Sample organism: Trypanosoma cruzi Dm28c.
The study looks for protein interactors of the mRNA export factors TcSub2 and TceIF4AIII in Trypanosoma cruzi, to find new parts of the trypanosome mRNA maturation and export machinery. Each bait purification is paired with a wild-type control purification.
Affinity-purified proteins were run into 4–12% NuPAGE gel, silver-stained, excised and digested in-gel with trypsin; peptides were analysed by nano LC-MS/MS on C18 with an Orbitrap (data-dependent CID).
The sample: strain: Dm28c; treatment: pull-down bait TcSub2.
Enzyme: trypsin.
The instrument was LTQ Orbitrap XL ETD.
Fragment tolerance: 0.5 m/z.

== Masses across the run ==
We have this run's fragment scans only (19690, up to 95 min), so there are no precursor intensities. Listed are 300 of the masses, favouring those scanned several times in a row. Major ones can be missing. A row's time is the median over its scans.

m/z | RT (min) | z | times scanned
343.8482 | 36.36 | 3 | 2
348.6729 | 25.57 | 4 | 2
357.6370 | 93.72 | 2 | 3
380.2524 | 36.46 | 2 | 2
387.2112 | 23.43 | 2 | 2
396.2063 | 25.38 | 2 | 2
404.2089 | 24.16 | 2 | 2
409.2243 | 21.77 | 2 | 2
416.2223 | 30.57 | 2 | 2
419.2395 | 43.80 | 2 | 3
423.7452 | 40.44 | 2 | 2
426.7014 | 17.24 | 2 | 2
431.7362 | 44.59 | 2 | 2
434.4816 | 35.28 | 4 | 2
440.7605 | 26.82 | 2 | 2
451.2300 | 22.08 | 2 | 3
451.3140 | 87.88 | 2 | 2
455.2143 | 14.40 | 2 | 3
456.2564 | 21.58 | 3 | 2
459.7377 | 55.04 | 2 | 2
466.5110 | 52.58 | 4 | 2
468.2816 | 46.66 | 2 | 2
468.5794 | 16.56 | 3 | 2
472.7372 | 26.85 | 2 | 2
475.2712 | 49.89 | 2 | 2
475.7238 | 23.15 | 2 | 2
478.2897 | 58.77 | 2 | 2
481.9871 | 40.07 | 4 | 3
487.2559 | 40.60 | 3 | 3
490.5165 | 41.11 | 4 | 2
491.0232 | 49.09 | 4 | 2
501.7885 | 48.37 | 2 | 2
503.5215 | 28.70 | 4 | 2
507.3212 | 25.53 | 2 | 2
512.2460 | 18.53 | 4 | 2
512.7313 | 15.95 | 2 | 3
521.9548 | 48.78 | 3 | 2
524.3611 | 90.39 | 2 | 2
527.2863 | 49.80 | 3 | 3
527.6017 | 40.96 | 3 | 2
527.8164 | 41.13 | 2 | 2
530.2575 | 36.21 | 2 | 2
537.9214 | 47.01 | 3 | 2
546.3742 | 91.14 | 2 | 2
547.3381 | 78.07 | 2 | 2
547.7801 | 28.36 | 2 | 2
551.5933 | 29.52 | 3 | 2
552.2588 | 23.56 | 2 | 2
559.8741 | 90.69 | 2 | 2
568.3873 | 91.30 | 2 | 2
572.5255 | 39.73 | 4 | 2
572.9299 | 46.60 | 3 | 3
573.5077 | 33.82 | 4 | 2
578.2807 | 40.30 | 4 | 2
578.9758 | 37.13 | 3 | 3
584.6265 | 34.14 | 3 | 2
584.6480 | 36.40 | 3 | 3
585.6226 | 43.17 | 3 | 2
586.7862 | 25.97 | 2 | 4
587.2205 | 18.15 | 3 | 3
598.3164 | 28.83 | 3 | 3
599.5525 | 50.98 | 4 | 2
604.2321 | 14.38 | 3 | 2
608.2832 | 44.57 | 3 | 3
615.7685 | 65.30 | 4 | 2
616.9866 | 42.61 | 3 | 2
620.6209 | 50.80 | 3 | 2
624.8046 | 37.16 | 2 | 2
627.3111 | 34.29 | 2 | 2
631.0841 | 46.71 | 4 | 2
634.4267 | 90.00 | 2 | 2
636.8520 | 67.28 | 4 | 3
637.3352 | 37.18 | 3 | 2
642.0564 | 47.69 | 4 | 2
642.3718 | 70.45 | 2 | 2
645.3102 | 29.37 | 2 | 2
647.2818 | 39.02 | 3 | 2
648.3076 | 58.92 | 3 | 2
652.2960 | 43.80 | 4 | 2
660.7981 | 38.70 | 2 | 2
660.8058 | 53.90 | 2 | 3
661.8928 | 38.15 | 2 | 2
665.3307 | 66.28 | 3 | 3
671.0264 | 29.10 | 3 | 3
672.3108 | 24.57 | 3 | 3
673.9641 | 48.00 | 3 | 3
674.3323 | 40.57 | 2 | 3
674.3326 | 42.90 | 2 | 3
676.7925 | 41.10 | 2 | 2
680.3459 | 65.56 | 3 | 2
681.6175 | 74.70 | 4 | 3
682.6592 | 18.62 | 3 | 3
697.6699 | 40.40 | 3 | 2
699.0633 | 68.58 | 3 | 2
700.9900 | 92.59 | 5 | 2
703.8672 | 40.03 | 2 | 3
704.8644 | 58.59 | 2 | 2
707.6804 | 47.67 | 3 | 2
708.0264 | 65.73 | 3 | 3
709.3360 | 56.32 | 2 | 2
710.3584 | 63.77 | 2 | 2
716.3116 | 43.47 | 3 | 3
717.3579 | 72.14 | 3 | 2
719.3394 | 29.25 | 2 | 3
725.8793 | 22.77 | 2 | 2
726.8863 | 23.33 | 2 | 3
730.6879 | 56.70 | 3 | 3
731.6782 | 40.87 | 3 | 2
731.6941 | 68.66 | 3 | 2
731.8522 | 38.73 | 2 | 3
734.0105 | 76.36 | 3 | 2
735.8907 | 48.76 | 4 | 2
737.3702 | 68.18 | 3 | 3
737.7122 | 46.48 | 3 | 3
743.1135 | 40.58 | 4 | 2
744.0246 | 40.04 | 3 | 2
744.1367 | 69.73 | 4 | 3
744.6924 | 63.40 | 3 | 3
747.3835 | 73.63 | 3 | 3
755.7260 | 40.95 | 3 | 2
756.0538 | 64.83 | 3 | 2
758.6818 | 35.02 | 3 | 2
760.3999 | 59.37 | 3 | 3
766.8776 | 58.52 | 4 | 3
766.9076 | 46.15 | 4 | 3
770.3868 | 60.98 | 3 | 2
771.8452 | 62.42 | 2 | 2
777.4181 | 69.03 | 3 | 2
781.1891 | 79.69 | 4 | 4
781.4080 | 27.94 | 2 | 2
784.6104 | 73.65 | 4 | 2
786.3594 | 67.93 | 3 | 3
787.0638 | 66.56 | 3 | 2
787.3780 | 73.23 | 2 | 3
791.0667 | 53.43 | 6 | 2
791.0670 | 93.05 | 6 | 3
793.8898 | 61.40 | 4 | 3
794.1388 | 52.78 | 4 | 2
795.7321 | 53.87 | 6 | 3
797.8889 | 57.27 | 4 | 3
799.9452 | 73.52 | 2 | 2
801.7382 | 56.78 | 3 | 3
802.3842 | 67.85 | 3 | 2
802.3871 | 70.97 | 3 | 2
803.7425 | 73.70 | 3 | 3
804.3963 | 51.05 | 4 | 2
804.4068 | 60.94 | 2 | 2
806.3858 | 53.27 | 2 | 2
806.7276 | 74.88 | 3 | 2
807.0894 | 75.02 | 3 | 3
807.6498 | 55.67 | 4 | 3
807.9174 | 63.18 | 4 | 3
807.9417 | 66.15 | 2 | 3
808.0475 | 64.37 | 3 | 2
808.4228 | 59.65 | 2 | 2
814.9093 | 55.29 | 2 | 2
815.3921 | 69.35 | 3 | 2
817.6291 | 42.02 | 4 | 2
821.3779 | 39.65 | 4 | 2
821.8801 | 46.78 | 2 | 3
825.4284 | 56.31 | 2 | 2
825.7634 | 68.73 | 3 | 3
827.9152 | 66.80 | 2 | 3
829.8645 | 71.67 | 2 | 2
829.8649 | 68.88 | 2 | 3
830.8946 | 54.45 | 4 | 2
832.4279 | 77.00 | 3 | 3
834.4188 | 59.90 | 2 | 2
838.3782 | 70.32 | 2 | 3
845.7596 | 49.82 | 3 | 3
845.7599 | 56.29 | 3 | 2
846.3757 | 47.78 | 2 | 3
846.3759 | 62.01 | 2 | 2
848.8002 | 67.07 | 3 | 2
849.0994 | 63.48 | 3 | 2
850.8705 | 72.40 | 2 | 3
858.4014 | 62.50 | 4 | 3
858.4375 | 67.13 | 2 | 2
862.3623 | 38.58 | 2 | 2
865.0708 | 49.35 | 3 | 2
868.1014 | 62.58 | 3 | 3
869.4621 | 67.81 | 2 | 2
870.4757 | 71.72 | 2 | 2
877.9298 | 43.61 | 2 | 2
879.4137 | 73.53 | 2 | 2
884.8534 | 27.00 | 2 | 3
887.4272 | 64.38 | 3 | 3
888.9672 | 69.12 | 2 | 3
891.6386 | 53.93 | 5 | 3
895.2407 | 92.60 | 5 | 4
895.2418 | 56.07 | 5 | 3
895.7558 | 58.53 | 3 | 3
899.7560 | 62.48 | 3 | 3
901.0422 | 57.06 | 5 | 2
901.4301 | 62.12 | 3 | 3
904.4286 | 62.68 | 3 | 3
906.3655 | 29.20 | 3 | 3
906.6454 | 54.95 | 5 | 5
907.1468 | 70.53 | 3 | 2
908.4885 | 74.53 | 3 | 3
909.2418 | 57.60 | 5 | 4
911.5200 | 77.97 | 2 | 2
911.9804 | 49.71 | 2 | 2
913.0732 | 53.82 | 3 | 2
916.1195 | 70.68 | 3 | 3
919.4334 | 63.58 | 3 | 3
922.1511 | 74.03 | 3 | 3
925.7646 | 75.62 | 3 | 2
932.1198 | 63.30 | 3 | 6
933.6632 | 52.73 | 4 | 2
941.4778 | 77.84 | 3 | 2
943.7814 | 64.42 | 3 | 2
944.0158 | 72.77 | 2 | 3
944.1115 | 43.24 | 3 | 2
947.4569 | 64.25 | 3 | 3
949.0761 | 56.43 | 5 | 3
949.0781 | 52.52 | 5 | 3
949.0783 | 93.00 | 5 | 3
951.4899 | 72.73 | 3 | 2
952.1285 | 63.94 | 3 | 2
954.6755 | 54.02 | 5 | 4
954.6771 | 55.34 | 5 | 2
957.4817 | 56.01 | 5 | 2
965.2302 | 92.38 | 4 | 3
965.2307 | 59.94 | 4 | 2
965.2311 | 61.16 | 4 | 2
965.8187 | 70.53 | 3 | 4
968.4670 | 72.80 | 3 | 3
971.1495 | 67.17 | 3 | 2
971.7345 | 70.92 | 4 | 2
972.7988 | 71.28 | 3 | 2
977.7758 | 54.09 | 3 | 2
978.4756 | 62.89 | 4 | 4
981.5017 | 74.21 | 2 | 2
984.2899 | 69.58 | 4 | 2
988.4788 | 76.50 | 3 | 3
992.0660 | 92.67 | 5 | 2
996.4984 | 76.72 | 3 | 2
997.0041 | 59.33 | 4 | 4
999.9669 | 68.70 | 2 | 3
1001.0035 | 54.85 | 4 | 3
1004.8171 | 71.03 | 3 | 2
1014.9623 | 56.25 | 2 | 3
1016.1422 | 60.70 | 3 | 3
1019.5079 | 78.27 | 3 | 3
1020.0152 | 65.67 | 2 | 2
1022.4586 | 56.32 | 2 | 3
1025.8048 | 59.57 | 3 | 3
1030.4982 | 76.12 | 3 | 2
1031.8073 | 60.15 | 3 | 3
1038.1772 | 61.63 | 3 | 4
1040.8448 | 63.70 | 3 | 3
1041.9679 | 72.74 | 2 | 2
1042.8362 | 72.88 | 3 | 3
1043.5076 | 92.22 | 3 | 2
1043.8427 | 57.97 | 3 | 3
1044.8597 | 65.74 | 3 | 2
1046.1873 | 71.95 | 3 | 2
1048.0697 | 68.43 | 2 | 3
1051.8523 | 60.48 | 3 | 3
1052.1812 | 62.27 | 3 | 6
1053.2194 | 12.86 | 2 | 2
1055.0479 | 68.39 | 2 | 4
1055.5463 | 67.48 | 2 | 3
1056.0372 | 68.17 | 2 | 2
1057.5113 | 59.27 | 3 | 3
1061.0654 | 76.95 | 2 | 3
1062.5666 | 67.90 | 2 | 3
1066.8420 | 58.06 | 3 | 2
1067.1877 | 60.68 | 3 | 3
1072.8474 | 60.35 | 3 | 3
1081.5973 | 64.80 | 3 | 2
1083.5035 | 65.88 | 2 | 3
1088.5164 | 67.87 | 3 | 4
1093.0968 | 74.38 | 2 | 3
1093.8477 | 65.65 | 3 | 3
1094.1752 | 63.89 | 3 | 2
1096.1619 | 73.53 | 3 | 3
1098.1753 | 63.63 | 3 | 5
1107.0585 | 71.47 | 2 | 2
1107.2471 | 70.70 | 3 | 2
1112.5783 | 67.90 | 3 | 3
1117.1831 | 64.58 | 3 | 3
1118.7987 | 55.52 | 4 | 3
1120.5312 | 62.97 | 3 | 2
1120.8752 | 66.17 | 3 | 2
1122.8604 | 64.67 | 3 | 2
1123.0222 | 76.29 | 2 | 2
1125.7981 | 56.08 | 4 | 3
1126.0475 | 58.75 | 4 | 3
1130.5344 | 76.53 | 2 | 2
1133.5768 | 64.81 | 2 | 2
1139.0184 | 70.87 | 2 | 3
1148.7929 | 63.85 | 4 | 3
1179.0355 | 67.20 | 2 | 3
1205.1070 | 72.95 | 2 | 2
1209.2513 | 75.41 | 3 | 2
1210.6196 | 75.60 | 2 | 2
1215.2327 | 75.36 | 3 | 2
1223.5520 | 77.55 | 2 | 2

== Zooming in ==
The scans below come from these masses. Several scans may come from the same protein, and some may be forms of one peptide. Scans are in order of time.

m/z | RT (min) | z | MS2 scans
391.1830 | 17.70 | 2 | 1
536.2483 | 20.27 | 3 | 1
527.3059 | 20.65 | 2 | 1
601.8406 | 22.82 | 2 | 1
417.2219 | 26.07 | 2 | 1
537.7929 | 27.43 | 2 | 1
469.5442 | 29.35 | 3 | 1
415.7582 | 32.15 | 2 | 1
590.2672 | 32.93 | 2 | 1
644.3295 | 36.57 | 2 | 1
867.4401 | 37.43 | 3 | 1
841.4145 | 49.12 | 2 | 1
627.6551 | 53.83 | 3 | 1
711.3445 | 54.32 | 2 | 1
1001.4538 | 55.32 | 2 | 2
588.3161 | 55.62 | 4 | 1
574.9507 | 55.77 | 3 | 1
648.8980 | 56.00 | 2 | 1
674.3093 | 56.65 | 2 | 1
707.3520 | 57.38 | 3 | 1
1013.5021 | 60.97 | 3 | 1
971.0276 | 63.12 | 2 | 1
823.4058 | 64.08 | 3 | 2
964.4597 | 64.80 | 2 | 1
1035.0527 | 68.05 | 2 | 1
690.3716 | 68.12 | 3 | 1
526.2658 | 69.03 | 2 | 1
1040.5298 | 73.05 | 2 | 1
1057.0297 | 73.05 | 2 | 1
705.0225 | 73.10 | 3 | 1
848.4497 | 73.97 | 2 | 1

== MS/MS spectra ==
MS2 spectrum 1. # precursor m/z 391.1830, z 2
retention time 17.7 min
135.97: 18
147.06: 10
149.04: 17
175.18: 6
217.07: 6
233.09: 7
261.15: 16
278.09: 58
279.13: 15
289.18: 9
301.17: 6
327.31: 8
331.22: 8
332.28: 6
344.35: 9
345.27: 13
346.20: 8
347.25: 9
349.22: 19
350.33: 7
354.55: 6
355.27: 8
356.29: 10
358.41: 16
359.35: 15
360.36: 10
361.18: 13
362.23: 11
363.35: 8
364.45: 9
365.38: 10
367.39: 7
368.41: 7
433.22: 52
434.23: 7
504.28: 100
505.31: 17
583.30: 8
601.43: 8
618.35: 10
Candidate sequences:
- YNAGSNR	80%
Source protein: Ribosomal protein L27 (C3747_12g1558c, Q9U4H7), if the peptide is right
Identified fragments: y(1)+ at 175.18 | y(2)+ at 289.18 | y(4)+ at 433.22 | y(4)++ at 217.07 | y(5)+ at 504.28 | y(6)+ at 618.35 | b(2)+ at 278.09 | b(3)+ at 349.22 | b(2)-NH3+ at 261.15 | b(3)-H2O+ at 331.22 | y(4)+ iso1 at 434.23 | y(5)+ iso1 at 505.31

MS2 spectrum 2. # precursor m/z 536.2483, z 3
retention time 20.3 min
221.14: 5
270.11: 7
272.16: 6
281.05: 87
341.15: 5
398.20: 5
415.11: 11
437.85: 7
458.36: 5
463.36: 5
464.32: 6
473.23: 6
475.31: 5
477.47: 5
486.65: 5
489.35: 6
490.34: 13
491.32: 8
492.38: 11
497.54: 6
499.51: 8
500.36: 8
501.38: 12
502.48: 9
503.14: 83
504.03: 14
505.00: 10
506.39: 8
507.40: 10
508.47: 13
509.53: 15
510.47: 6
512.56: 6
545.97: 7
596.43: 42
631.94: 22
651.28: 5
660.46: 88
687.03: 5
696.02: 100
Candidate sequences:
- DTAGATTDGEKEQQR	98%
Source protein: Uncharacterized protein (Tc00.1047053508355.10, Q4E3C9)
Identified fragments: y(4)++ at 281.05 | y(7)++ at 437.85 | y(9)++ at 545.97 | y(10)++ at 596.43 | y(11)++ at 631.94 | y(12)++ at 660.46 | y(13)++ at 696.02 | b(3)-H2O+ at 270.11

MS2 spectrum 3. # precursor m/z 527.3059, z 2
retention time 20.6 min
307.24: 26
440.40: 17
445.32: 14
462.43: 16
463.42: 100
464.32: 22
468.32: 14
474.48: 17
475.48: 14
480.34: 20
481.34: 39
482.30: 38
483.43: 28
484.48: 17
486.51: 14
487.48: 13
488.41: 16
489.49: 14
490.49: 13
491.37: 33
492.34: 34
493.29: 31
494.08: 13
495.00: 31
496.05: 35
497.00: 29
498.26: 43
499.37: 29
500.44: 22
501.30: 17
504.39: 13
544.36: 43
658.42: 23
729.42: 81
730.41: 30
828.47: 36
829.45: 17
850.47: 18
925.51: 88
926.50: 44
Candidate sequences:
- KPVANPTAAGK	99%
Source protein: Elongation of fatty acids protein (TCDM_05391, V5BIX9)
Identified fragments: y(6)+ at 544.36 | y(7)+ at 658.42 | y(8)+ at 729.42 | y(9)+ at 828.47 | y(10)+ at 925.51 | y(10)++ at 463.42 | b(9)+ at 850.47 | b(3)-H2O+ at 307.24 | b(5)-H2O+ at 492.34 | y(8)+ iso1 at 730.41 | y(9)+ iso1 at 829.45 | y(10)+ iso1 at 926.50

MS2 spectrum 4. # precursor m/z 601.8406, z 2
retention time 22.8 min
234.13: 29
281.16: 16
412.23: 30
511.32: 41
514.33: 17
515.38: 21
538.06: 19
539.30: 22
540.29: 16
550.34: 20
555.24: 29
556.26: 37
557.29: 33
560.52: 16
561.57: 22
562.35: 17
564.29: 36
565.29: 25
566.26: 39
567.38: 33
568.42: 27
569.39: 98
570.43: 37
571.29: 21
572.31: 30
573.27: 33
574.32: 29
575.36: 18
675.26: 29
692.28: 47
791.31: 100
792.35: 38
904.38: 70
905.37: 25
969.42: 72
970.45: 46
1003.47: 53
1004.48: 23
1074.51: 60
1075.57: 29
Candidate sequences:
- KAVIVQNTDSK	99%
Source protein: Ribosomal protein L27 (C3747_12g1558c, Q9U4H7)
Identified fragments: y(2)+ at 234.13 | y(5)+ at 564.29 | y(6)+ at 692.28 | y(7)+ at 791.31 | y(8)+ at 904.38 | y(9)+ at 1003.47 | y(10)+ at 1074.51 | y(10)++ at 538.06 | b(4)+ at 412.23 | b(5)+ at 511.32 | b(9)+ at 969.42 | y(6)-NH3+ at 675.26 | b(3)-H2O+ at 281.16 | y(7)+ iso1 at 792.35 | y(8)+ iso1 at 905.37 | b(9)+ iso1 at 970.45 | y(9)+ iso1 at 1004.48 | y(10)+ iso1 at 1075.57

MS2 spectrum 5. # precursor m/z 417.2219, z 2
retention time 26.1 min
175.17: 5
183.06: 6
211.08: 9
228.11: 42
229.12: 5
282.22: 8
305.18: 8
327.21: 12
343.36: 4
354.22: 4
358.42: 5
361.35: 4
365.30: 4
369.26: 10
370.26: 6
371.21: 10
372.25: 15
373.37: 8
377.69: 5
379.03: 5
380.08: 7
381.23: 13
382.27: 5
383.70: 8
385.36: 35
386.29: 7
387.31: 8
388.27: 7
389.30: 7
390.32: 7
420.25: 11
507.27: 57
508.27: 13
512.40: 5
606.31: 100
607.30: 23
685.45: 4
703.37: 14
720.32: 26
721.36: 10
Candidate sequences:
- INVSDASK	99%
Source protein: Ribosomal protein L27 (C3747_12g1558c, Q9U4H7)
Identified fragments: y(3)+ at 305.18 | y(4)+ at 420.25 | y(5)+ at 507.27 | y(6)+ at 606.31 | y(7)+ at 720.32 | b(2)+ at 228.11 | b(3)+ at 327.21 | y(7)-NH3+ at 703.37 | b(2)-NH3+ at 211.08 | y(5)+ iso1 at 508.27 | y(6)+ iso1 at 607.30 | y(7)+ iso1 at 721.36

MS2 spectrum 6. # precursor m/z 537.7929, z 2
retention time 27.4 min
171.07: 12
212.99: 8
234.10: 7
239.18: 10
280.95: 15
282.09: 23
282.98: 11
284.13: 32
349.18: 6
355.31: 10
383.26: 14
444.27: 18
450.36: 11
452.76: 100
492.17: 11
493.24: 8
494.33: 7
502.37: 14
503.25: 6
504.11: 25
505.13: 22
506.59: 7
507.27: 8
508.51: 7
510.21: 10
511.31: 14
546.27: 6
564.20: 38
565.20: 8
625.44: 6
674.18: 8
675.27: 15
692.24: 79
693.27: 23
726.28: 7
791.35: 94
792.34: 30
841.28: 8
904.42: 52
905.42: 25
Against scan 4, the neutral mass is about 128.10 Da lighter. The peaks in common include that scan's y(2)+, y(5)+, y(6)+, y(7)+ and y(8)+. Moved by the same mass: scan 4's b(4)+ to 284.13 (b(3)+ here), b(5)+ to 383.26 (b(4)+ here), b(9)+ to 841.28 (b(8)+ here).
Candidate sequences:
- AVIVQNTDSK	99%
Source protein: Ribosomal protein L27 (C3747_12g1558c, Q9U4H7)
Identified fragments: y(2)+ at 234.10 | y(3)+ at 349.18 | y(4)+ at 450.36 | y(5)+ at 564.20 | y(6)+ at 692.24 | y(7)+ at 791.35 | y(8)+ at 904.42 | y(8)++ at 452.76 | y(9)++ at 502.37 | b(2)+ at 171.07 | b(3)+ at 284.13 | b(4)+ at 383.26 | b(5)+ at 511.31 | b(6)+ at 625.44 | b(7)+ at 726.28 | b(8)+ at 841.28 | y(5)-H2O+ at 546.27 | y(6)-H2O+ at 674.18 | y(6)-NH3+ at 675.27 | a(4)+ at 355.31 | y(5)+ iso1 at 565.20 | y(6)+ iso1 at 693.27 | y(7)+ iso1 at 792.34 | y(8)+ iso1 at 905.42

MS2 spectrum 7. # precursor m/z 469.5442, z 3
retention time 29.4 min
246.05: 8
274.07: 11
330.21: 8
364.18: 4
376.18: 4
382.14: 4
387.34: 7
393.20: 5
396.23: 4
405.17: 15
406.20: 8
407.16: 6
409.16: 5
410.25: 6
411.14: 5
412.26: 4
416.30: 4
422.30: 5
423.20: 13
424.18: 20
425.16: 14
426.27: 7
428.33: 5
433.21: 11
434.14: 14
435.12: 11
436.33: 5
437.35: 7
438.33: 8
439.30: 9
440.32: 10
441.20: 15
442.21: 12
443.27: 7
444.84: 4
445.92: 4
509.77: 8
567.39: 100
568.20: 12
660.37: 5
Candidate sequences:
- SWDEDDERVQK	95%
Source protein: Pumilio protein (TCDM_01096, V5BZN6)
Identified fragments: y(5)++ at 330.21 | y(8)++ at 509.77 | y(9)++ at 567.39 | y(10)++ at 660.37 | b(2)+ at 274.07 | b(7)++ at 439.30 | a(2)+ at 246.05

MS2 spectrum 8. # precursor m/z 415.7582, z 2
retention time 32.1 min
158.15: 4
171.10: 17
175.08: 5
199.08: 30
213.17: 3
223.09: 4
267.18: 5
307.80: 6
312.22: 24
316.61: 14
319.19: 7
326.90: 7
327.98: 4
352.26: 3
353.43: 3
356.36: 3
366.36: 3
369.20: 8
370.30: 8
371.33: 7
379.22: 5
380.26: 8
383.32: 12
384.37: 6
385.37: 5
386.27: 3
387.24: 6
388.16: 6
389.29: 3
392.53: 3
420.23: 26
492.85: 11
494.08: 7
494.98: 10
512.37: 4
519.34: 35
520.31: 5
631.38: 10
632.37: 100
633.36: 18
Candidate sequences:
- VVIVTSGR	99%
Source protein: Ribosomal protein L27 (C3747_12g1558c, Q9U4H7)
Identified fragments: y(1)+ at 175.08 | y(3)+ at 319.19 | y(4)+ at 420.23 | y(5)+ at 519.34 | y(6)+ at 632.37 | y(6)++ at 316.61 | b(2)+ at 199.08 | b(3)+ at 312.22 | b(5)+ at 512.37 | y(1)-NH3+ at 158.15 | a(2)+ at 171.10 | a(4)+ at 383.32 | y(5)+ iso1 at 520.31 | y(6)+ iso1 at 633.36

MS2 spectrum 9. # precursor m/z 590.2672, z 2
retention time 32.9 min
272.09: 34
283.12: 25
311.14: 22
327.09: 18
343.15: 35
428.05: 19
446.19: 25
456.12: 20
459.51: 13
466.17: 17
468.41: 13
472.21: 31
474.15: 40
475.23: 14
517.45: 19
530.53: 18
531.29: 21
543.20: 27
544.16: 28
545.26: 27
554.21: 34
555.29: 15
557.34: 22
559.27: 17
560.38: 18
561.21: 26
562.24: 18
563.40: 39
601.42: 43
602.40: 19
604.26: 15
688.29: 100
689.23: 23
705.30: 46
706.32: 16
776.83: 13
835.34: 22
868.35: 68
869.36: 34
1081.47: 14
Candidate sequences:
- ENTFSEEAPR	99%
Source protein: NTF2 domain-containing protein (TCDM_02323, V5BLZ3)
Identified fragments: y(2)+ at 272.09 | y(3)+ at 343.15 | y(4)+ at 472.21 | y(5)+ at 601.42 | y(6)+ at 688.29 | y(7)+ at 835.34 | b(3)-H2O+ at 327.09 | b(4)-H2O+ at 474.15 | b(5)-H2O+ at 561.21 | y(5)+ iso1 at 602.40 | y(6)+ iso1 at 689.23

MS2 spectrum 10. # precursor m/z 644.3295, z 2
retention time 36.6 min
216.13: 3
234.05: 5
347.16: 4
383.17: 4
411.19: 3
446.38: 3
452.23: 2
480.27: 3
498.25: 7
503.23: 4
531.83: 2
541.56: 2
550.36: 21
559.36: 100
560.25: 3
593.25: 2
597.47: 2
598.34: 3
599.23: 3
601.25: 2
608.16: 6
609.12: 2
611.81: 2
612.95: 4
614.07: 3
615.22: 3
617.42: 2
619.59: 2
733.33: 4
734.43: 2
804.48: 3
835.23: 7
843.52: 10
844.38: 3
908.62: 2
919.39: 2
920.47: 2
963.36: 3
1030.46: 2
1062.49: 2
Candidate sequences:
- GLPTDATEQTVR	60%
Source protein: NTF2 domain-containing protein (TCDM_02323, V5BLZ3), if the peptide is right
Identified fragments: y(4)+ at 503.23 | y(6)+ at 733.33 | y(7)+ at 804.48 | y(8)+ at 919.39 | y(10)++ at 559.36 | y(5)-NH3+ at 615.22 | y(10)-H2O++ at 550.36 | y(6)+ iso1 at 734.43

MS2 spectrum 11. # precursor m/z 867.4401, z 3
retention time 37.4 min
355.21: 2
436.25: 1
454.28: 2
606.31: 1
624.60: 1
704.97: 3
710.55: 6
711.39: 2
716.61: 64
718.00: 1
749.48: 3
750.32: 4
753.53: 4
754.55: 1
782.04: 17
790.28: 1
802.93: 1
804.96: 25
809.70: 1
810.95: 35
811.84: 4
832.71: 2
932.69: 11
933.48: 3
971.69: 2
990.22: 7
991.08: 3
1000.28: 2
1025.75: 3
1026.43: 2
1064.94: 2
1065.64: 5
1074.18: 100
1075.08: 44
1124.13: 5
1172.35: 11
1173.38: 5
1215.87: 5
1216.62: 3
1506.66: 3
Candidate sequences:
- VASPVPADGTTVPTTSQSQASKDVEK	90%
Source protein: NTF2 domain-containing protein (TCDM_02323, V5BLZ3)
Identified fragments: y(13)++ at 704.97 | y(14)++ at 753.53 | y(18)++ at 932.69 | y(19)++ at 990.22 | y(20)++ at 1025.75 | y(21)++ at 1074.18 | y(21)+++ at 716.61 | y(22)+++ at 749.48 | y(23)++ at 1172.35 | y(23)+++ at 782.04 | y(24)++ at 1215.87 | y(24)+++ at 810.95 | b(4)+ at 355.21 | b(5)+ at 454.28 | y(24)-H2O+++ or b(17)++ at 804.96

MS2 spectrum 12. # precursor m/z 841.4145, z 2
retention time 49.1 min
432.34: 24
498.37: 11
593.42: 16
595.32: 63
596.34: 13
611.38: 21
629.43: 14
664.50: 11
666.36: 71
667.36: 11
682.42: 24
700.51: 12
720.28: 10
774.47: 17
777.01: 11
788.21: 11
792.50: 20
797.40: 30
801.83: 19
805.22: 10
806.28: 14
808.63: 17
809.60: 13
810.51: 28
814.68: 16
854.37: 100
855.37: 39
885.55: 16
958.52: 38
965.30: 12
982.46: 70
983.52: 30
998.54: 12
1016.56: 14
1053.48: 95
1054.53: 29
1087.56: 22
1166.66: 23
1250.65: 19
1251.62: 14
Candidate sequences:
- ALETTLAQGMAYEQR	99%
Source protein: Probable enoyl-CoA hydratase, mitochondrial (TCDM_00259, V5DTT7)
Identified fragments: y(3)+ at 432.34 | y(4)+ at 595.32 | y(5)+ at 666.36 | y(6)+ at 797.40 | y(7)+ at 854.37 | y(8)+ at 982.46 | y(9)+ at 1053.48 | y(10)+ at 1166.66 | b(6)+ at 629.43 | b(7)+ at 700.51 | b(9)+ at 885.55 | b(10)+ at 1016.56 | b(11)+ at 1087.56 | b(12)+ at 1250.65 | b(5)-H2O+ at 498.37 | b(6)-H2O+ at 611.38 | b(7)-H2O+ at 682.42 | b(8)-H2O+ at 810.51 | b(10)-H2O+ at 998.54 | y(4)+ iso1 at 596.34 | y(5)+ iso1 at 667.36 | y(7)+ iso1 at 855.37 | y(8)+ iso1 at 983.52 | y(9)+ iso1 at 1054.53 | b(12)+ iso1 at 1251.62

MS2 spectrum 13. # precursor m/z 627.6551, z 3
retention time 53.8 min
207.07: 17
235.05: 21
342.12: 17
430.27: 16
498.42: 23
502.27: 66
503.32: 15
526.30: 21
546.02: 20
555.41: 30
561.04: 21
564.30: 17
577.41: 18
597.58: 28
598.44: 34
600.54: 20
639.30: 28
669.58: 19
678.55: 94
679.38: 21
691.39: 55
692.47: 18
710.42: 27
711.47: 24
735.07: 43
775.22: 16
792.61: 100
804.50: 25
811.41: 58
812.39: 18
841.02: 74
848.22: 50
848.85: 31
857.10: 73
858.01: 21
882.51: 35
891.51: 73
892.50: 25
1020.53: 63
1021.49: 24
Candidate sequences:
- APEDLVFNLATAHPGSGGK	99%
Source protein: Pumilio protein (TCDM_01096, V5BZN6)
Identified fragments: y(6)+ at 502.27 | y(7)+ at 639.30 | y(8)+ at 710.42 | y(9)+ at 811.41 | y(10)+ at 882.51 | y(11)++ at 498.42 | y(12)++ at 555.41 | y(14)++ at 678.55 | y(15)++ at 735.07 | y(16)++ at 792.61 | y(17)++ at 857.10 | b(4)++ at 207.07 | b(5)+ at 526.30 | y(14)-H2O++ at 669.58 | b(11)-H2O++ at 577.41 | y(6)+ iso1 at 503.32 | y(9)+ iso1 at 812.39

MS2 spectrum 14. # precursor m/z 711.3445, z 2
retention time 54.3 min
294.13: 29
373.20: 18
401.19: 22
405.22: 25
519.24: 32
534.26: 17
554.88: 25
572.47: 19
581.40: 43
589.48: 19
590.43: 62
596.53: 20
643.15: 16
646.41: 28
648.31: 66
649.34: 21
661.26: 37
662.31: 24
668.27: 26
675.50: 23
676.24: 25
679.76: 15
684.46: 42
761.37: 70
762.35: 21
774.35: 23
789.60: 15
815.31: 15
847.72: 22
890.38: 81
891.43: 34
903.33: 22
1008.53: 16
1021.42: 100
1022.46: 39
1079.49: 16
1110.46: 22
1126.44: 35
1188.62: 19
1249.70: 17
Candidate sequences:
- ATDIMEIEDAVSK	99%
Source protein: NTF2 domain-containing protein (TCDM_02323, V5BLZ3)
Identified fragments: y(5)+ at 519.24 | y(6)+ at 648.31 | y(7)+ at 761.37 | y(8)+ at 890.38 | y(9)+ at 1021.42 | y(11)+ at 1249.70 | b(4)+ at 401.19 | b(6)+ at 661.26 | b(7)+ at 774.35 | b(8)+ at 903.33 | b(11)+ at 1188.62 | b(6)-H2O+ at 643.15 | a(4)+ at 373.20 | y(6)+ iso1 at 649.34 | y(7)+ iso1 at 762.35 | y(8)+ iso1 at 891.43 | y(9)+ iso1 at 1022.46

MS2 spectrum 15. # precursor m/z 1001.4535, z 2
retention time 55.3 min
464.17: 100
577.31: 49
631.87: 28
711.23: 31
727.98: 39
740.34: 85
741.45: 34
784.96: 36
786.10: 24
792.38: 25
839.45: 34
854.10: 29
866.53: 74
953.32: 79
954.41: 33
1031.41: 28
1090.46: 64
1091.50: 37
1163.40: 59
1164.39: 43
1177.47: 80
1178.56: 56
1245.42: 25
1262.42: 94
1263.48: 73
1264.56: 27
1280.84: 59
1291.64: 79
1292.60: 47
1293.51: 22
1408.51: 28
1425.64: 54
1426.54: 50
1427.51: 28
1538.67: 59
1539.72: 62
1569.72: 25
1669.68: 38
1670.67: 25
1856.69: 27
Candidate sequences: unknown

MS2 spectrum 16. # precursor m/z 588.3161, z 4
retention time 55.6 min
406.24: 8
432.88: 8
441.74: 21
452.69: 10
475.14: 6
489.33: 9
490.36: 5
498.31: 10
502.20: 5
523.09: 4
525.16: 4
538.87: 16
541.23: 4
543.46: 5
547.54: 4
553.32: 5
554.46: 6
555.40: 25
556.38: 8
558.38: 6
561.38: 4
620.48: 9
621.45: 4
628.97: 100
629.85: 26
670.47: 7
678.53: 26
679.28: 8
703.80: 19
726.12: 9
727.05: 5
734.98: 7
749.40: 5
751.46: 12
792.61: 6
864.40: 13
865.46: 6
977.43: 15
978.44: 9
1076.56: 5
Against scan 13, the neutral mass is about 469.29 Da heavier. Recurring here: that scan's y(6)+, y(12)++ and y(16)++.
Candidate sequences:
- ELVKAPEDLVFNLATAHPGSGGK	99%
Source protein: Pumilio protein (TCDM_01096, V5BZN6)
Identified fragments: y(6)+ at 502.20 | y(9)++ at 406.24 | y(12)++ at 555.40 | y(13)++ at 628.97 | y(14)+++ at 452.69 | y(16)++ at 792.61 | b(5)+ at 541.23 | b(7)-H2O+ at 749.40 | b(10)-H2O+ at 1076.56 | b(8)++ or y(10)++ at 441.74 | y(11)-H2O++ or b(9)-H2O++ at 489.33 | y(11)++ or b(9)++ at 498.31 | y(14)++ or b(12)++ at 678.53 | b(13)-H2O++ or y(15)-H2O++ at 726.12 | b(8)-H2O+ or y(10)-H2O+ at 864.40 | b(9)-H2O+ or y(11)-H2O+ at 977.43

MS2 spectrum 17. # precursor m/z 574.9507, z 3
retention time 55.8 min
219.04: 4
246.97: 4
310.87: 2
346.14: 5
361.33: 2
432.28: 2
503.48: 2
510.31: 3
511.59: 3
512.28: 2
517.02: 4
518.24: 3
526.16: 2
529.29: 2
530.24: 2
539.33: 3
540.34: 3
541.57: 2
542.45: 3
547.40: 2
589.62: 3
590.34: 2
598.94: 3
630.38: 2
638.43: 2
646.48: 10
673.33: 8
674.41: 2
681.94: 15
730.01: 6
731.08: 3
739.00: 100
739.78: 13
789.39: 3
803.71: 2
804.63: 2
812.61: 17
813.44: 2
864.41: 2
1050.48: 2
Candidate sequences:
- VFNALKDDFYEFSK	99%
Source protein: Pumilio protein (TCDM_01096, V5BZN6)
Identified fragments: y(4)+ at 510.31 | y(10)++ at 646.48 | y(11)++ at 681.94 | y(12)++ at 739.00 | y(13)++ at 812.61 | b(4)+ at 432.28 | a(2)+ at 219.04 | y(5)+ or b(6)+ at 673.33

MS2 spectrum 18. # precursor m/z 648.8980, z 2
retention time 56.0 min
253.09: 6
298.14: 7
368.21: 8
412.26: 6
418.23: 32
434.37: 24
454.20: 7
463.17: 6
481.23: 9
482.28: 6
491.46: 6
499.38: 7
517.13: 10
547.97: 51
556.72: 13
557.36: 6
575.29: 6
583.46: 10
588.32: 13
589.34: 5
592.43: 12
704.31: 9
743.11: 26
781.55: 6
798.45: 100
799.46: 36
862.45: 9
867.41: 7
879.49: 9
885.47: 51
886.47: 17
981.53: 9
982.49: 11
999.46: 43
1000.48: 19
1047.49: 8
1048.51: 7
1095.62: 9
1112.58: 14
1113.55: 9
Candidate sequences:
- IALNSPLAVSLAK	99%
Source protein: Probable enoyl-CoA hydratase, mitochondrial (TCDM_00259, V5DTT7)
Identified fragments: y(4)+ at 418.23 | y(6)+ at 588.32 | y(8)+ at 798.45 | y(9)+ at 885.47 | y(10)+ at 999.46 | y(11)+ at 1112.58 | y(11)++ at 556.72 | y(12)++ at 592.43 | b(3)+ at 298.14 | b(4)+ at 412.26 | b(9)+ at 879.49 | y(8)-NH3+ at 781.55 | y(9)-H2O+ at 867.41 | y(9)-H2O++ at 434.37 | y(10)-H2O+ at 981.53 | y(10)-NH3+ at 982.49 | y(10)-H2O++ at 491.46 | y(11)-NH3+ at 1095.62 | y(11)-H2O++ at 547.97 | y(12)-H2O++ at 583.46 | b(5)-H2O+ at 481.23 | b(9)-NH3+ at 862.45 | y(6)+ iso1 at 589.34 | y(8)+ iso1 at 799.46 | y(9)+ iso1 at 886.47 | y(10)+ iso1 at 1000.48 | y(11)+ iso1 at 1113.55

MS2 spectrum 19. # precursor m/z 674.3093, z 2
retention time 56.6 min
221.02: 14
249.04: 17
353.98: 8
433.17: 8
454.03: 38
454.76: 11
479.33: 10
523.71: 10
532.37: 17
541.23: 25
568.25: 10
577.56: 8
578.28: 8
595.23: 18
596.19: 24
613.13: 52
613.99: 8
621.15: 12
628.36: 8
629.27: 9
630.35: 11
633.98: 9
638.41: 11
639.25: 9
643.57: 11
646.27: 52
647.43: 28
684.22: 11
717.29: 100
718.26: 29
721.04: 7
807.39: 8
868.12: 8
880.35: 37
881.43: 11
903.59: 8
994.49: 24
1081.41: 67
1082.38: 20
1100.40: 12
Candidate sequences: unassigned

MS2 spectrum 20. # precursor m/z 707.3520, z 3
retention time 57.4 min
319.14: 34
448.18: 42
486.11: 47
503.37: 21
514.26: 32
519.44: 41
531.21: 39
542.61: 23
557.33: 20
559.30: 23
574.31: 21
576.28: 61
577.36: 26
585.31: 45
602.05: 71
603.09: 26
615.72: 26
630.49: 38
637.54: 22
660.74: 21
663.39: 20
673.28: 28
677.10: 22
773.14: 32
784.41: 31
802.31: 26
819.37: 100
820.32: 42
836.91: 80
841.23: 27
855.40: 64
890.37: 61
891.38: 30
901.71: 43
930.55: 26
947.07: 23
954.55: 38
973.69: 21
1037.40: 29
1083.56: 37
Candidate sequences:
- ISHILGYAVEFAQDQEGSR	99%
Source protein: Pumilio protein (TCDM_01096, V5BZN6)
Identified fragments: y(3)+ at 319.14 | y(4)+ at 448.18 | y(5)+ at 576.28 | y(7)+ at 819.37 | y(8)+ at 890.37 | y(9)+ at 1037.40 | y(9)++ at 519.44 | b(7)+ at 784.41 | b(8)+ at 855.40 | b(9)+ at 954.55 | b(10)+ at 1083.56 | b(10)++ at 542.61 | b(11)++ at 615.72 | b(14)++ at 773.14 | b(15)++ at 836.91 | b(16)++ at 901.71 | b(18)++ at 973.69 | y(5)-NH3+ at 559.30 | y(6)-H2O+ at 673.28 | y(7)-NH3+ at 802.31 | y(5)+ iso1 at 577.36 | y(7)+ iso1 at 820.32 | y(8)+ iso1 at 891.38

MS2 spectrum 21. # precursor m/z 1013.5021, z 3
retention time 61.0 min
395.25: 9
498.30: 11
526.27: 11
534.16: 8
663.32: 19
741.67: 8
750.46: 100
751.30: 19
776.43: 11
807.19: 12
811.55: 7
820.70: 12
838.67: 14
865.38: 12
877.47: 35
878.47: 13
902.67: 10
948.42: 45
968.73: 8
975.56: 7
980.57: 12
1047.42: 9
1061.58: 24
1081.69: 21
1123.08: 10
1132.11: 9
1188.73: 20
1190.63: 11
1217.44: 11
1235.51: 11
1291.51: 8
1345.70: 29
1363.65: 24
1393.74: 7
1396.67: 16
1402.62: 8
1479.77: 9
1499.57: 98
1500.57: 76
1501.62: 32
Candidate sequences:
- EPAHGIMEQIEQPVSTTELATIENATTK	99%
Source protein: NTF2 domain-containing protein (TCDM_02323, V5BLZ3)
Identified fragments: y(5)+ at 534.16 | y(6)+ at 663.32 | y(7)+ at 776.43 | y(8)+ at 877.47 | y(9)+ at 948.42 | y(10)+ at 1061.58 | y(11)+ at 1190.63 | y(12)+ at 1291.51 | y(14)+ at 1479.77 | y(16)++ at 838.67 | y(17)++ at 902.67 | b(8)+ at 865.38 | b(11)+ at 1235.51 | b(12)+ at 1363.65 | b(20)++ at 1081.69 | b(21)++ at 1132.11 | b(22)++ at 1188.73 | b(26)++ at 1396.67 | b(9)-H2O+ at 975.56 | b(18)-H2O++ at 980.57 | b(21)-H2O++ at 1123.08 | y(22)++ or b(11)-H2O+ at 1217.44 | b(25)++ or b(12)-H2O+ at 1345.70 | y(8)+ iso1 at 878.47

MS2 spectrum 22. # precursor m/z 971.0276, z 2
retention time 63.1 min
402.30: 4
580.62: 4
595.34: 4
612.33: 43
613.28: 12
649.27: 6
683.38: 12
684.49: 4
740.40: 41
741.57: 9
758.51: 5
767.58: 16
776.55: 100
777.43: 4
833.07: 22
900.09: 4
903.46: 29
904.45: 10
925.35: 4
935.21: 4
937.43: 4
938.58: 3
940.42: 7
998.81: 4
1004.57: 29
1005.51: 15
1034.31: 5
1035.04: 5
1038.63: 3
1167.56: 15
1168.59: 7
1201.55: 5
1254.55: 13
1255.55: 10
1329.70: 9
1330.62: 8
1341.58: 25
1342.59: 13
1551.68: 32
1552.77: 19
Candidate sequences:
- YLIPISSYTYGAPIVQR	99%
Source protein: Pumilio protein (TCDM_01096, V5BZN6)
Identified fragments: y(3)+ at 402.30 | y(5)+ at 612.33 | y(6)+ at 683.38 | y(7)+ at 740.40 | y(8)+ at 903.46 | y(9)+ at 1004.57 | y(10)+ at 1167.56 | y(11)+ at 1254.55 | y(12)+ at 1341.58 | y(14)+ at 1551.68 | y(14)++ at 776.55 | y(15)++ at 833.07 | b(8)+ at 937.43 | b(9)+ at 1038.63 | b(10)+ at 1201.55 | b(12)+ at 1329.70 | y(5)-NH3+ at 595.34 | y(14)-H2O++ at 767.58 | y(5)+ iso1 at 613.28 | y(6)+ iso1 at 684.49 | y(7)+ iso1 at 741.57 | y(8)+ iso1 at 904.45 | y(9)+ iso1 at 1005.51 | y(10)+ iso1 at 1168.59 | y(11)+ iso1 at 1255.55 | b(12)+ iso1 at 1330.62 | y(12)+ iso1 at 1342.59 | y(14)+ iso1 at 1552.77

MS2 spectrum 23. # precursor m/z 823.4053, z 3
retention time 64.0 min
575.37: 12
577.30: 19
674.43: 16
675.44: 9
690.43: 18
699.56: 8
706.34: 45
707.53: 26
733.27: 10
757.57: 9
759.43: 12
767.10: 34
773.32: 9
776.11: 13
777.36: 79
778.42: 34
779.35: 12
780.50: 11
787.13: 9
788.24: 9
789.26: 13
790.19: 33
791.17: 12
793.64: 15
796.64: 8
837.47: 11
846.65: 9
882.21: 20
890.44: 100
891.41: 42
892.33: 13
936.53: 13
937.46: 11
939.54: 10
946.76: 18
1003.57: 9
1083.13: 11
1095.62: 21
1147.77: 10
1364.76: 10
Candidate sequences:
- VKEFAVDFPTDDTILAEC(+57.02)LER	99%
Source protein: Calpain cysteine peptidase (TCDM_09422, V5BA05)
Identified fragments: y(4)+ at 577.30 | y(5)+ at 706.34 | y(6)+ at 777.36 | y(7)+ at 890.44 | y(8)+ at 1003.57 | y(13)++ at 767.10 | b(5)+ at 575.37 | b(6)+ at 674.43 | b(8)+ at 936.53 | b(12)+ at 1364.76 | b(13)++ at 733.27 | b(14)++ at 790.19 | b(15)++ at 846.65 | b(16)++ at 882.21 | b(17)++ at 946.76 | b(19)++ at 1083.13 | b(20)++ at 1147.77 | b(15)-H2O++ at 837.47 | b(6)+ iso1 at 675.44 | y(5)+ iso1 at 707.53 | y(6)+ iso1 at 778.42 | y(7)+ iso1 at 891.41

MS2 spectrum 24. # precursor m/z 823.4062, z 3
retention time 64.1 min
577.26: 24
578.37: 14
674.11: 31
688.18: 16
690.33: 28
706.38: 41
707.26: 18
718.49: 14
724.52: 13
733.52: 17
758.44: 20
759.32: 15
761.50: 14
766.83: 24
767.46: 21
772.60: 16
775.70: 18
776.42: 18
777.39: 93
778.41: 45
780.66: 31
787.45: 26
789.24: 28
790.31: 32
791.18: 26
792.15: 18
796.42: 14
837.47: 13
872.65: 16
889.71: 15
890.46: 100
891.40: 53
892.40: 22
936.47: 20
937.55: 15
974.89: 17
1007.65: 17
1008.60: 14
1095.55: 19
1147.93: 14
Same precursor as scan 23 and at about the same time. Recurring here: scan 23's b(8)+, b(13)++, y(4)+, y(5)+, y(6)+, y(7)+ and y(13)++.
Candidate sequences:
- VKEFAVDFPTDDTILAEC(+57.02)LER	99%
Source protein: Calpain cysteine peptidase (TCDM_09422, V5BA05)
Identified fragments: y(4)+ at 577.26 | y(5)+ at 706.38 | y(6)+ at 777.39 | y(7)+ at 890.46 | y(12)++ at 718.49 | y(13)++ at 766.83 | b(8)+ at 936.47 | b(13)++ at 733.52 | b(13)-H2O++ at 724.52 | b(15)-H2O++ at 837.47 | b(14)++ or y(20)+++ at 790.31 | y(5)+ iso1 at 707.26 | y(6)+ iso1 at 778.41 | y(7)+ iso1 at 891.40 | b(8)+ iso1 at 937.55

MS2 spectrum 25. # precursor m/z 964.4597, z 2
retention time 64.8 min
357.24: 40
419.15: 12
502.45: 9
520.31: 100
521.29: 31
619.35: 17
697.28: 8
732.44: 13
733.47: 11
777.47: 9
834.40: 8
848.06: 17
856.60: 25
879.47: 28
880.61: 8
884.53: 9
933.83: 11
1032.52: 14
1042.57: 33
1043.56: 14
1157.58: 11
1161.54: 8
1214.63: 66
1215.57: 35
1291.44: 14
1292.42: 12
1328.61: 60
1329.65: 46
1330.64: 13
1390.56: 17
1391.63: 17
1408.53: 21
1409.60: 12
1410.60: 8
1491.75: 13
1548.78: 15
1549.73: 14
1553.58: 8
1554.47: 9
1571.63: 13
Candidate sequences: no reliable match

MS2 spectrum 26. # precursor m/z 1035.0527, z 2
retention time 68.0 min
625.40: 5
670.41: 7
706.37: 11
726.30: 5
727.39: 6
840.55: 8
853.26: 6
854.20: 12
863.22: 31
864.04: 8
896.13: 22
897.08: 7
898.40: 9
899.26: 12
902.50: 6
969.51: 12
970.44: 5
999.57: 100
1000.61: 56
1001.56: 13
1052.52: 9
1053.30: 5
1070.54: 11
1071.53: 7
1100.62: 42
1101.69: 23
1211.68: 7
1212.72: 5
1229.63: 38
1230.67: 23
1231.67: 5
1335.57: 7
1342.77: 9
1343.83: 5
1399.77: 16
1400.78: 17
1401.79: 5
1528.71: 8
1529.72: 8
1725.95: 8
Candidate sequences:
- LC(+57.02)APVEGLETPPVEVLAFK	99%
Source protein: Pumilio protein (TCDM_01096, V5BZN6)
Identified fragments: y(6)+ at 706.37 | y(8)+ at 902.50 | y(9)+ at 999.57 | y(10)+ at 1100.62 | y(11)+ at 1229.63 | y(12)+ at 1342.77 | y(13)+ at 1399.77 | y(14)+ at 1528.71 | y(16)++ at 863.22 | y(17)++ at 898.40 | b(6)+ at 670.41 | b(7)+ at 727.39 | b(8)+ at 840.55 | b(9)+ at 969.51 | b(10)+ at 1070.54 | y(11)-H2O+ at 1211.68 | y(16)-H2O++ at 854.20 | b(10)-H2O+ at 1052.52 | b(9)+ iso1 at 970.44 | y(9)+ iso1 at 1000.61 | b(10)+ iso1 at 1071.53 | y(10)+ iso1 at 1101.69 | y(11)+ iso1 at 1230.67 | y(12)+ iso1 at 1343.83 | y(13)+ iso1 at 1400.78 | y(14)+ iso1 at 1529.72

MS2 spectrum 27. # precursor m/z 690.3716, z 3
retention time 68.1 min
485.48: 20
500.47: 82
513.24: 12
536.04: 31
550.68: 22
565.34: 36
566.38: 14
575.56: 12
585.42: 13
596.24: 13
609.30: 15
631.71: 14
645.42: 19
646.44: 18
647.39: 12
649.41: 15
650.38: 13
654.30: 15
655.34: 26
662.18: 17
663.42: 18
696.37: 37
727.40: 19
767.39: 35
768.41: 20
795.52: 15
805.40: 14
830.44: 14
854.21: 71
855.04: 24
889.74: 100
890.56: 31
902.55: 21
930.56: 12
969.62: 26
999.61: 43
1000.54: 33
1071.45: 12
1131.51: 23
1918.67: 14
Same neutral mass as scan 26, in a different charge state and at about the same time. Shared peaks include scan 26's b(7)+, y(8)+ and y(9)+.
Candidate sequences:
- LC(+57.02)APVEGLETPPVEVLAFK	90%
Source protein: Pumilio protein (TCDM_01096, V5BZN6)
Identified fragments: y(7)+ at 805.40 | y(8)+ at 902.55 | y(9)+ at 999.61 | y(9)++ at 500.47 | y(10)++ at 550.68 | b(7)+ at 727.40 | b(9)++ at 485.48 | b(10)++ at 536.04 | y(16)-H2O++ at 854.21 | y(17)-H2O++ at 889.74 | b(11)-H2O++ at 575.56 | a(5)+ at 513.24 | b(9)+ or y(18)-H2O++ at 969.62 | y(9)+ iso1 at 1000.54

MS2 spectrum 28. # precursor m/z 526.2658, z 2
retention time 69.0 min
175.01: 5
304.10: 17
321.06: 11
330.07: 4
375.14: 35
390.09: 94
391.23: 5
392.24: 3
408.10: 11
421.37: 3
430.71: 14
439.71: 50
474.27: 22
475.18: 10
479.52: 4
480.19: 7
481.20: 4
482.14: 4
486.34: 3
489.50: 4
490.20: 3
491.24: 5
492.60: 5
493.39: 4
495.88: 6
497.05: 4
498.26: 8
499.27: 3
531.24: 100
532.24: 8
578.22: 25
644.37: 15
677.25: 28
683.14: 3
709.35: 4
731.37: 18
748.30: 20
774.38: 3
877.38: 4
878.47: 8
Candidate sequences:
- (+42.01)-MFSLGVAER	99%
Source protein: Pumilio protein (TCDM_01096, V5BZN6)
Identified fragments: y(1)+ at 175.01 | y(2)+ at 304.10 | y(3)+ at 375.14 | y(4)+ at 474.27 | y(5)+ at 531.24 | y(6)+ at 644.37 | y(7)+ at 731.37 | y(8)+ at 878.47 | y(8)++ at 439.71 | b(2)+ at 321.06 | b(3)+ at 408.10 | b(5)+ at 578.22 | b(6)+ at 677.25 | b(7)+ at 748.30 | b(8)+ at 877.38 | y(8)-H2O++ at 430.71 | b(3)-H2O+ at 390.09 | b(3)-H2O+ iso1 at 391.23 | y(4)+ iso1 at 475.18 | y(5)+ iso1 at 532.24

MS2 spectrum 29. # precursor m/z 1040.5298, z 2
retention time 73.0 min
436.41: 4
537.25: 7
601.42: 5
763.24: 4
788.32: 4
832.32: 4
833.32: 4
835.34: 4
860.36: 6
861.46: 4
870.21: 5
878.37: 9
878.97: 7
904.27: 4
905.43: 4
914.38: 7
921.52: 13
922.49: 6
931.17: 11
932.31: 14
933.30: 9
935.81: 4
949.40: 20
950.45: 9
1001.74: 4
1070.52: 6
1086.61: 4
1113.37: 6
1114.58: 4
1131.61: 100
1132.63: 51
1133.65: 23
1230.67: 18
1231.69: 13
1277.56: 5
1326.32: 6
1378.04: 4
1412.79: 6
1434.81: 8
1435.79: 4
Candidate sequences:
- MAENAEGFVPLGTLLTFNR	90%
Source protein: La RNA binding protein (TCDM_04685, V5DH11)
Identified fragments: y(3)+ at 436.41 | y(4)+ at 537.25 | y(8)+ at 921.52 | y(10)+ at 1131.61 | y(11)+ at 1230.67 | y(13)+ at 1434.81 | b(9)+ at 949.40 | b(8)-H2O+ at 832.32 | b(9)-NH3+ at 932.31 | b(14)-H2O+ at 1412.79 | y(8)+ iso1 at 922.49 | b(9)-NH3+ iso1 at 933.30 | b(9)+ iso1 at 950.45 | y(10)+ iso1 at 1132.63 | y(11)+ iso1 at 1231.69 | y(13)+ iso1 at 1435.79

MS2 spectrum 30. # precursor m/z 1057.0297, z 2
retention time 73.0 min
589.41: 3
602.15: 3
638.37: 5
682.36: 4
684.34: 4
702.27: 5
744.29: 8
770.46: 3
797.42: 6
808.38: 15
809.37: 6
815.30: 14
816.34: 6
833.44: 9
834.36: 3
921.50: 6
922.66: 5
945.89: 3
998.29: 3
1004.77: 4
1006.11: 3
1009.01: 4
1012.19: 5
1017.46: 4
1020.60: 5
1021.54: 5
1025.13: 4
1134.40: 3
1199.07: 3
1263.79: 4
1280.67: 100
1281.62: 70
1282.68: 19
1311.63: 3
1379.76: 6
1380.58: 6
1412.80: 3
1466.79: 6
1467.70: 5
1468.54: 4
Candidate sequences:
- IMSDEASVPYVIGLFTNEK	90%
Source protein: Calpain cysteine peptidase (TCDM_09422, V5BA05)
Identified fragments: y(5)+ at 638.37 | y(7)+ at 808.38 | y(8)+ at 921.50 | y(9)+ at 1020.60 | y(11)+ at 1280.67 | y(12)+ at 1379.76 | y(13)+ at 1466.79 | b(8)+ at 833.44 | b(8)-H2O+ at 815.30 | y(7)+ iso1 at 809.37 | b(8)+ iso1 at 834.36 | y(11)+ iso1 at 1281.62 | y(12)+ iso1 at 1380.58 | y(13)+ iso1 at 1467.70

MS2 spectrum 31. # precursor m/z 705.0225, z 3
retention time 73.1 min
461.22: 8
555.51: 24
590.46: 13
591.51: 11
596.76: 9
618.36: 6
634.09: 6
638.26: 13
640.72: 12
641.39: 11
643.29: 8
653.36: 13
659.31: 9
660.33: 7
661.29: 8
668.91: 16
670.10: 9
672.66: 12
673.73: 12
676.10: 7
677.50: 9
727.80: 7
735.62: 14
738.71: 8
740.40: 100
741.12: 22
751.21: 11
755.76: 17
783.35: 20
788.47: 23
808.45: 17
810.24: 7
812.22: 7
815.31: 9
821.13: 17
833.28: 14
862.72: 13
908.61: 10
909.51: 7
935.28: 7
Same neutral mass as scan 30, in a different charge state and at about the same time. Shared peaks include scan 30's b(8)+, y(5)+ and y(7)+.
Candidate sequences:
- IMSDEASVPYVIGLFTNEK	90%
Source protein: Calpain cysteine peptidase (TCDM_09422, V5BA05)
Identified fragments: y(5)+ at 638.26 | y(6)+ at 751.21 | y(7)+ at 808.45 | y(8)++ at 461.22 | y(11)++ at 640.72 | y(17)++ at 935.28 | b(8)+ at 833.28 | b(11)++ at 596.76 | b(12)++ at 653.36 | b(14)++ at 738.71 | b(16)++ at 862.72 | b(8)-H2O+ at 815.31

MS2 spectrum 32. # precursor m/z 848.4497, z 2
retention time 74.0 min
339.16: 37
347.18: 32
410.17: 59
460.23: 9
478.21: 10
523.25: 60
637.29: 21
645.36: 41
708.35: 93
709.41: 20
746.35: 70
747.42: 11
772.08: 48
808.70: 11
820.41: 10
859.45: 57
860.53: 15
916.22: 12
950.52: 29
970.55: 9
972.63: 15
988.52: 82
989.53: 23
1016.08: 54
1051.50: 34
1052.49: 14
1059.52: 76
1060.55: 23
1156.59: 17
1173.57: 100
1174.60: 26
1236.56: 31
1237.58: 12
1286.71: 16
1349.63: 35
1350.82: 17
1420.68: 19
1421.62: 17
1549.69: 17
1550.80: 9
Candidate sequences:
- (-17.03)-QLNALNAELTNALAEK	99%
Source protein: Probable enoyl-CoA hydratase, mitochondrial (TCDM_00259, V5DTT7)
Identified fragments: y(3)+ at 347.18 | y(4)+ at 460.23 | y(6)+ at 645.36 | y(7)+ at 746.35 | y(8)+ at 859.45 | y(9)+ at 988.52 | y(10)+ at 1059.52 | y(11)+ at 1173.57 | y(12)+ at 1286.71 | b(3)+ at 339.16 | b(4)+ at 410.17 | b(5)+ at 523.25 | b(6)+ at 637.29 | b(7)+ at 708.35 | b(9)+ at 950.52 | b(10)+ at 1051.50 | b(12)+ at 1236.56 | b(13)+ at 1349.63 | b(14)+ at 1420.68 | b(15)+ at 1549.69 | y(9)-H2O+ at 970.55 | y(11)-NH3+ at 1156.59 | b(8)-NH3+ at 820.41 | b(7)+ iso1 at 709.41 | y(7)+ iso1 at 747.42 | y(8)+ iso1 at 860.53 | y(9)+ iso1 at 989.53 | b(10)+ iso1 at 1052.49 | y(10)+ iso1 at 1060.55 | y(11)+ iso1 at 1174.60 | b(12)+ iso1 at 1237.58 | b(13)+ iso1 at 1350.82 | b(14)+ iso1 at 1421.62 | b(15)+ iso1 at 1550.80

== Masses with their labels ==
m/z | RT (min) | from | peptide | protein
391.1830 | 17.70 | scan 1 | YNAGSNR (uncertain) | Ribosomal protein L27 (Q9U4H7), if the peptide is right
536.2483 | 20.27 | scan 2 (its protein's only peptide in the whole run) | DTAGATTDGEKEQQR | Uncharacterized protein (Q4E3C9) (rests on one peptide)
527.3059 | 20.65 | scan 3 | KPVANPTAAGK | Elongation of fatty acids protein (V5BIX9)
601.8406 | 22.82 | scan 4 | KAVIVQNTDSK | Ribosomal protein L27 (Q9U4H7)
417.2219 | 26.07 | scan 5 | INVSDASK | Ribosomal protein L27 (Q9U4H7)
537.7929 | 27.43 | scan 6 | AVIVQNTDSK | Ribosomal protein L27 (Q9U4H7)
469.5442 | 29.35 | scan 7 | SWDEDDERVQK | Pumilio protein (V5BZN6)
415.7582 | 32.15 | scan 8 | VVIVTSGR | Ribosomal protein L27 (Q9U4H7)
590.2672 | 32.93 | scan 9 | ENTFSEEAPR | NTF2 domain-containing protein (V5BLZ3)
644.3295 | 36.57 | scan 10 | GLPTDATEQTVR (uncertain) | NTF2 domain-containing protein (V5BLZ3), if the peptide is right
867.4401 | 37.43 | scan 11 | VASPVPADGTTVPTTSQSQASKDVEK | NTF2 domain-containing protein (V5BLZ3)
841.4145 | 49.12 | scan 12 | ALETTLAQGMAYEQR | Probable enoyl-CoA hydratase, mitochondrial (V5DTT7)
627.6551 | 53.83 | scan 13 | APEDLVFNLATAHPGSGGK | Pumilio protein (V5BZN6)
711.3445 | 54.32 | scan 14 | ATDIMEIEDAVSK | NTF2 domain-containing protein (V5BLZ3)
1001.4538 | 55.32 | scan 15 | unknown | -
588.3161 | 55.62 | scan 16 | ELVKAPEDLVFNLATAHPGSGGK | Pumilio protein (V5BZN6)
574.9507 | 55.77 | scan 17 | VFNALKDDFYEFSK | Pumilio protein (V5BZN6)
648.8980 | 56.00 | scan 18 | IALNSPLAVSLAK | Probable enoyl-CoA hydratase, mitochondrial (V5DTT7)
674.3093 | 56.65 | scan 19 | unknown | -
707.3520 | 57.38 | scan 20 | ISHILGYAVEFAQDQEGSR | Pumilio protein (V5BZN6)
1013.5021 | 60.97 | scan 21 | EPAHGIMEQIEQPVSTTELATIENATTK | NTF2 domain-containing protein (V5BLZ3)
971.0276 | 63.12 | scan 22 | YLIPISSYTYGAPIVQR | Pumilio protein (V5BZN6)
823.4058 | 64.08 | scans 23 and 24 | VKEFAVDFPTDDTILAEC(+57.02)LER | Calpain cysteine peptidase (V5BA05)
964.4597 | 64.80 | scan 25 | unknown | -
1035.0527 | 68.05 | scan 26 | LC(+57.02)APVEGLETPPVEVLAFK | Pumilio protein (V5BZN6)
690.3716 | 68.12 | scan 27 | LC(+57.02)APVEGLETPPVEVLAFK | Pumilio protein (V5BZN6)
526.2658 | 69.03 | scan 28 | (+42.01)-MFSLGVAER | Pumilio protein (V5BZN6)
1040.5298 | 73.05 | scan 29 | MAENAEGFVPLGTLLTFNR | La RNA binding protein (V5DH11)
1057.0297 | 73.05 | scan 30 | IMSDEASVPYVIGLFTNEK | Calpain cysteine peptidase (V5BA05)
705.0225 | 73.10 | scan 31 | IMSDEASVPYVIGLFTNEK | Calpain cysteine peptidase (V5BA05)
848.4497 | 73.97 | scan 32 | (-17.03)-QLNALNAELTNALAEK | Probable enoyl-CoA hydratase, mitochondrial (V5DTT7)

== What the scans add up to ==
- Scans 4, 5, 6 and 8: 4 peptides of Ribosomal protein L27 (C3747_12g1558c, Q9U4H7). These scans cover residues 9-16, 21-31 and 96-103 of its 133 residues. Scan 1 may belong here too.
- Scans 7, 13, 16, 17, 20, 22, 26, 27 and 28: 8 peptides of Pumilio protein (TCDM_01096, V5BZN6). These scans cover residues 1-20, 408-426, 622-635, 662-680, 767-783 and 788-810 of its 827 residues.
- Scans 9, 11, 14 and 21: 4 peptides of NTF2 domain-containing protein (TCDM_02323, V5BLZ3). These scans cover residues 47-59, 126-135, 148-175 and 192-217 of its 460 residues. Scan 10 may belong here too.
- Scans 12, 18 and 32: 3 peptides of Probable enoyl-CoA hydratase, mitochondrial (TCDM_00259, V5DTT7). These scans cover residues 34-49, 206-218 and 224-238 of its 267 residues.
- Scans 23, 24, 30 and 31: 2 peptides of Calpain cysteine peptidase (TCDM_09422, V5BA05). These scans cover residues 179-199 and 626-644 of its 665 residues.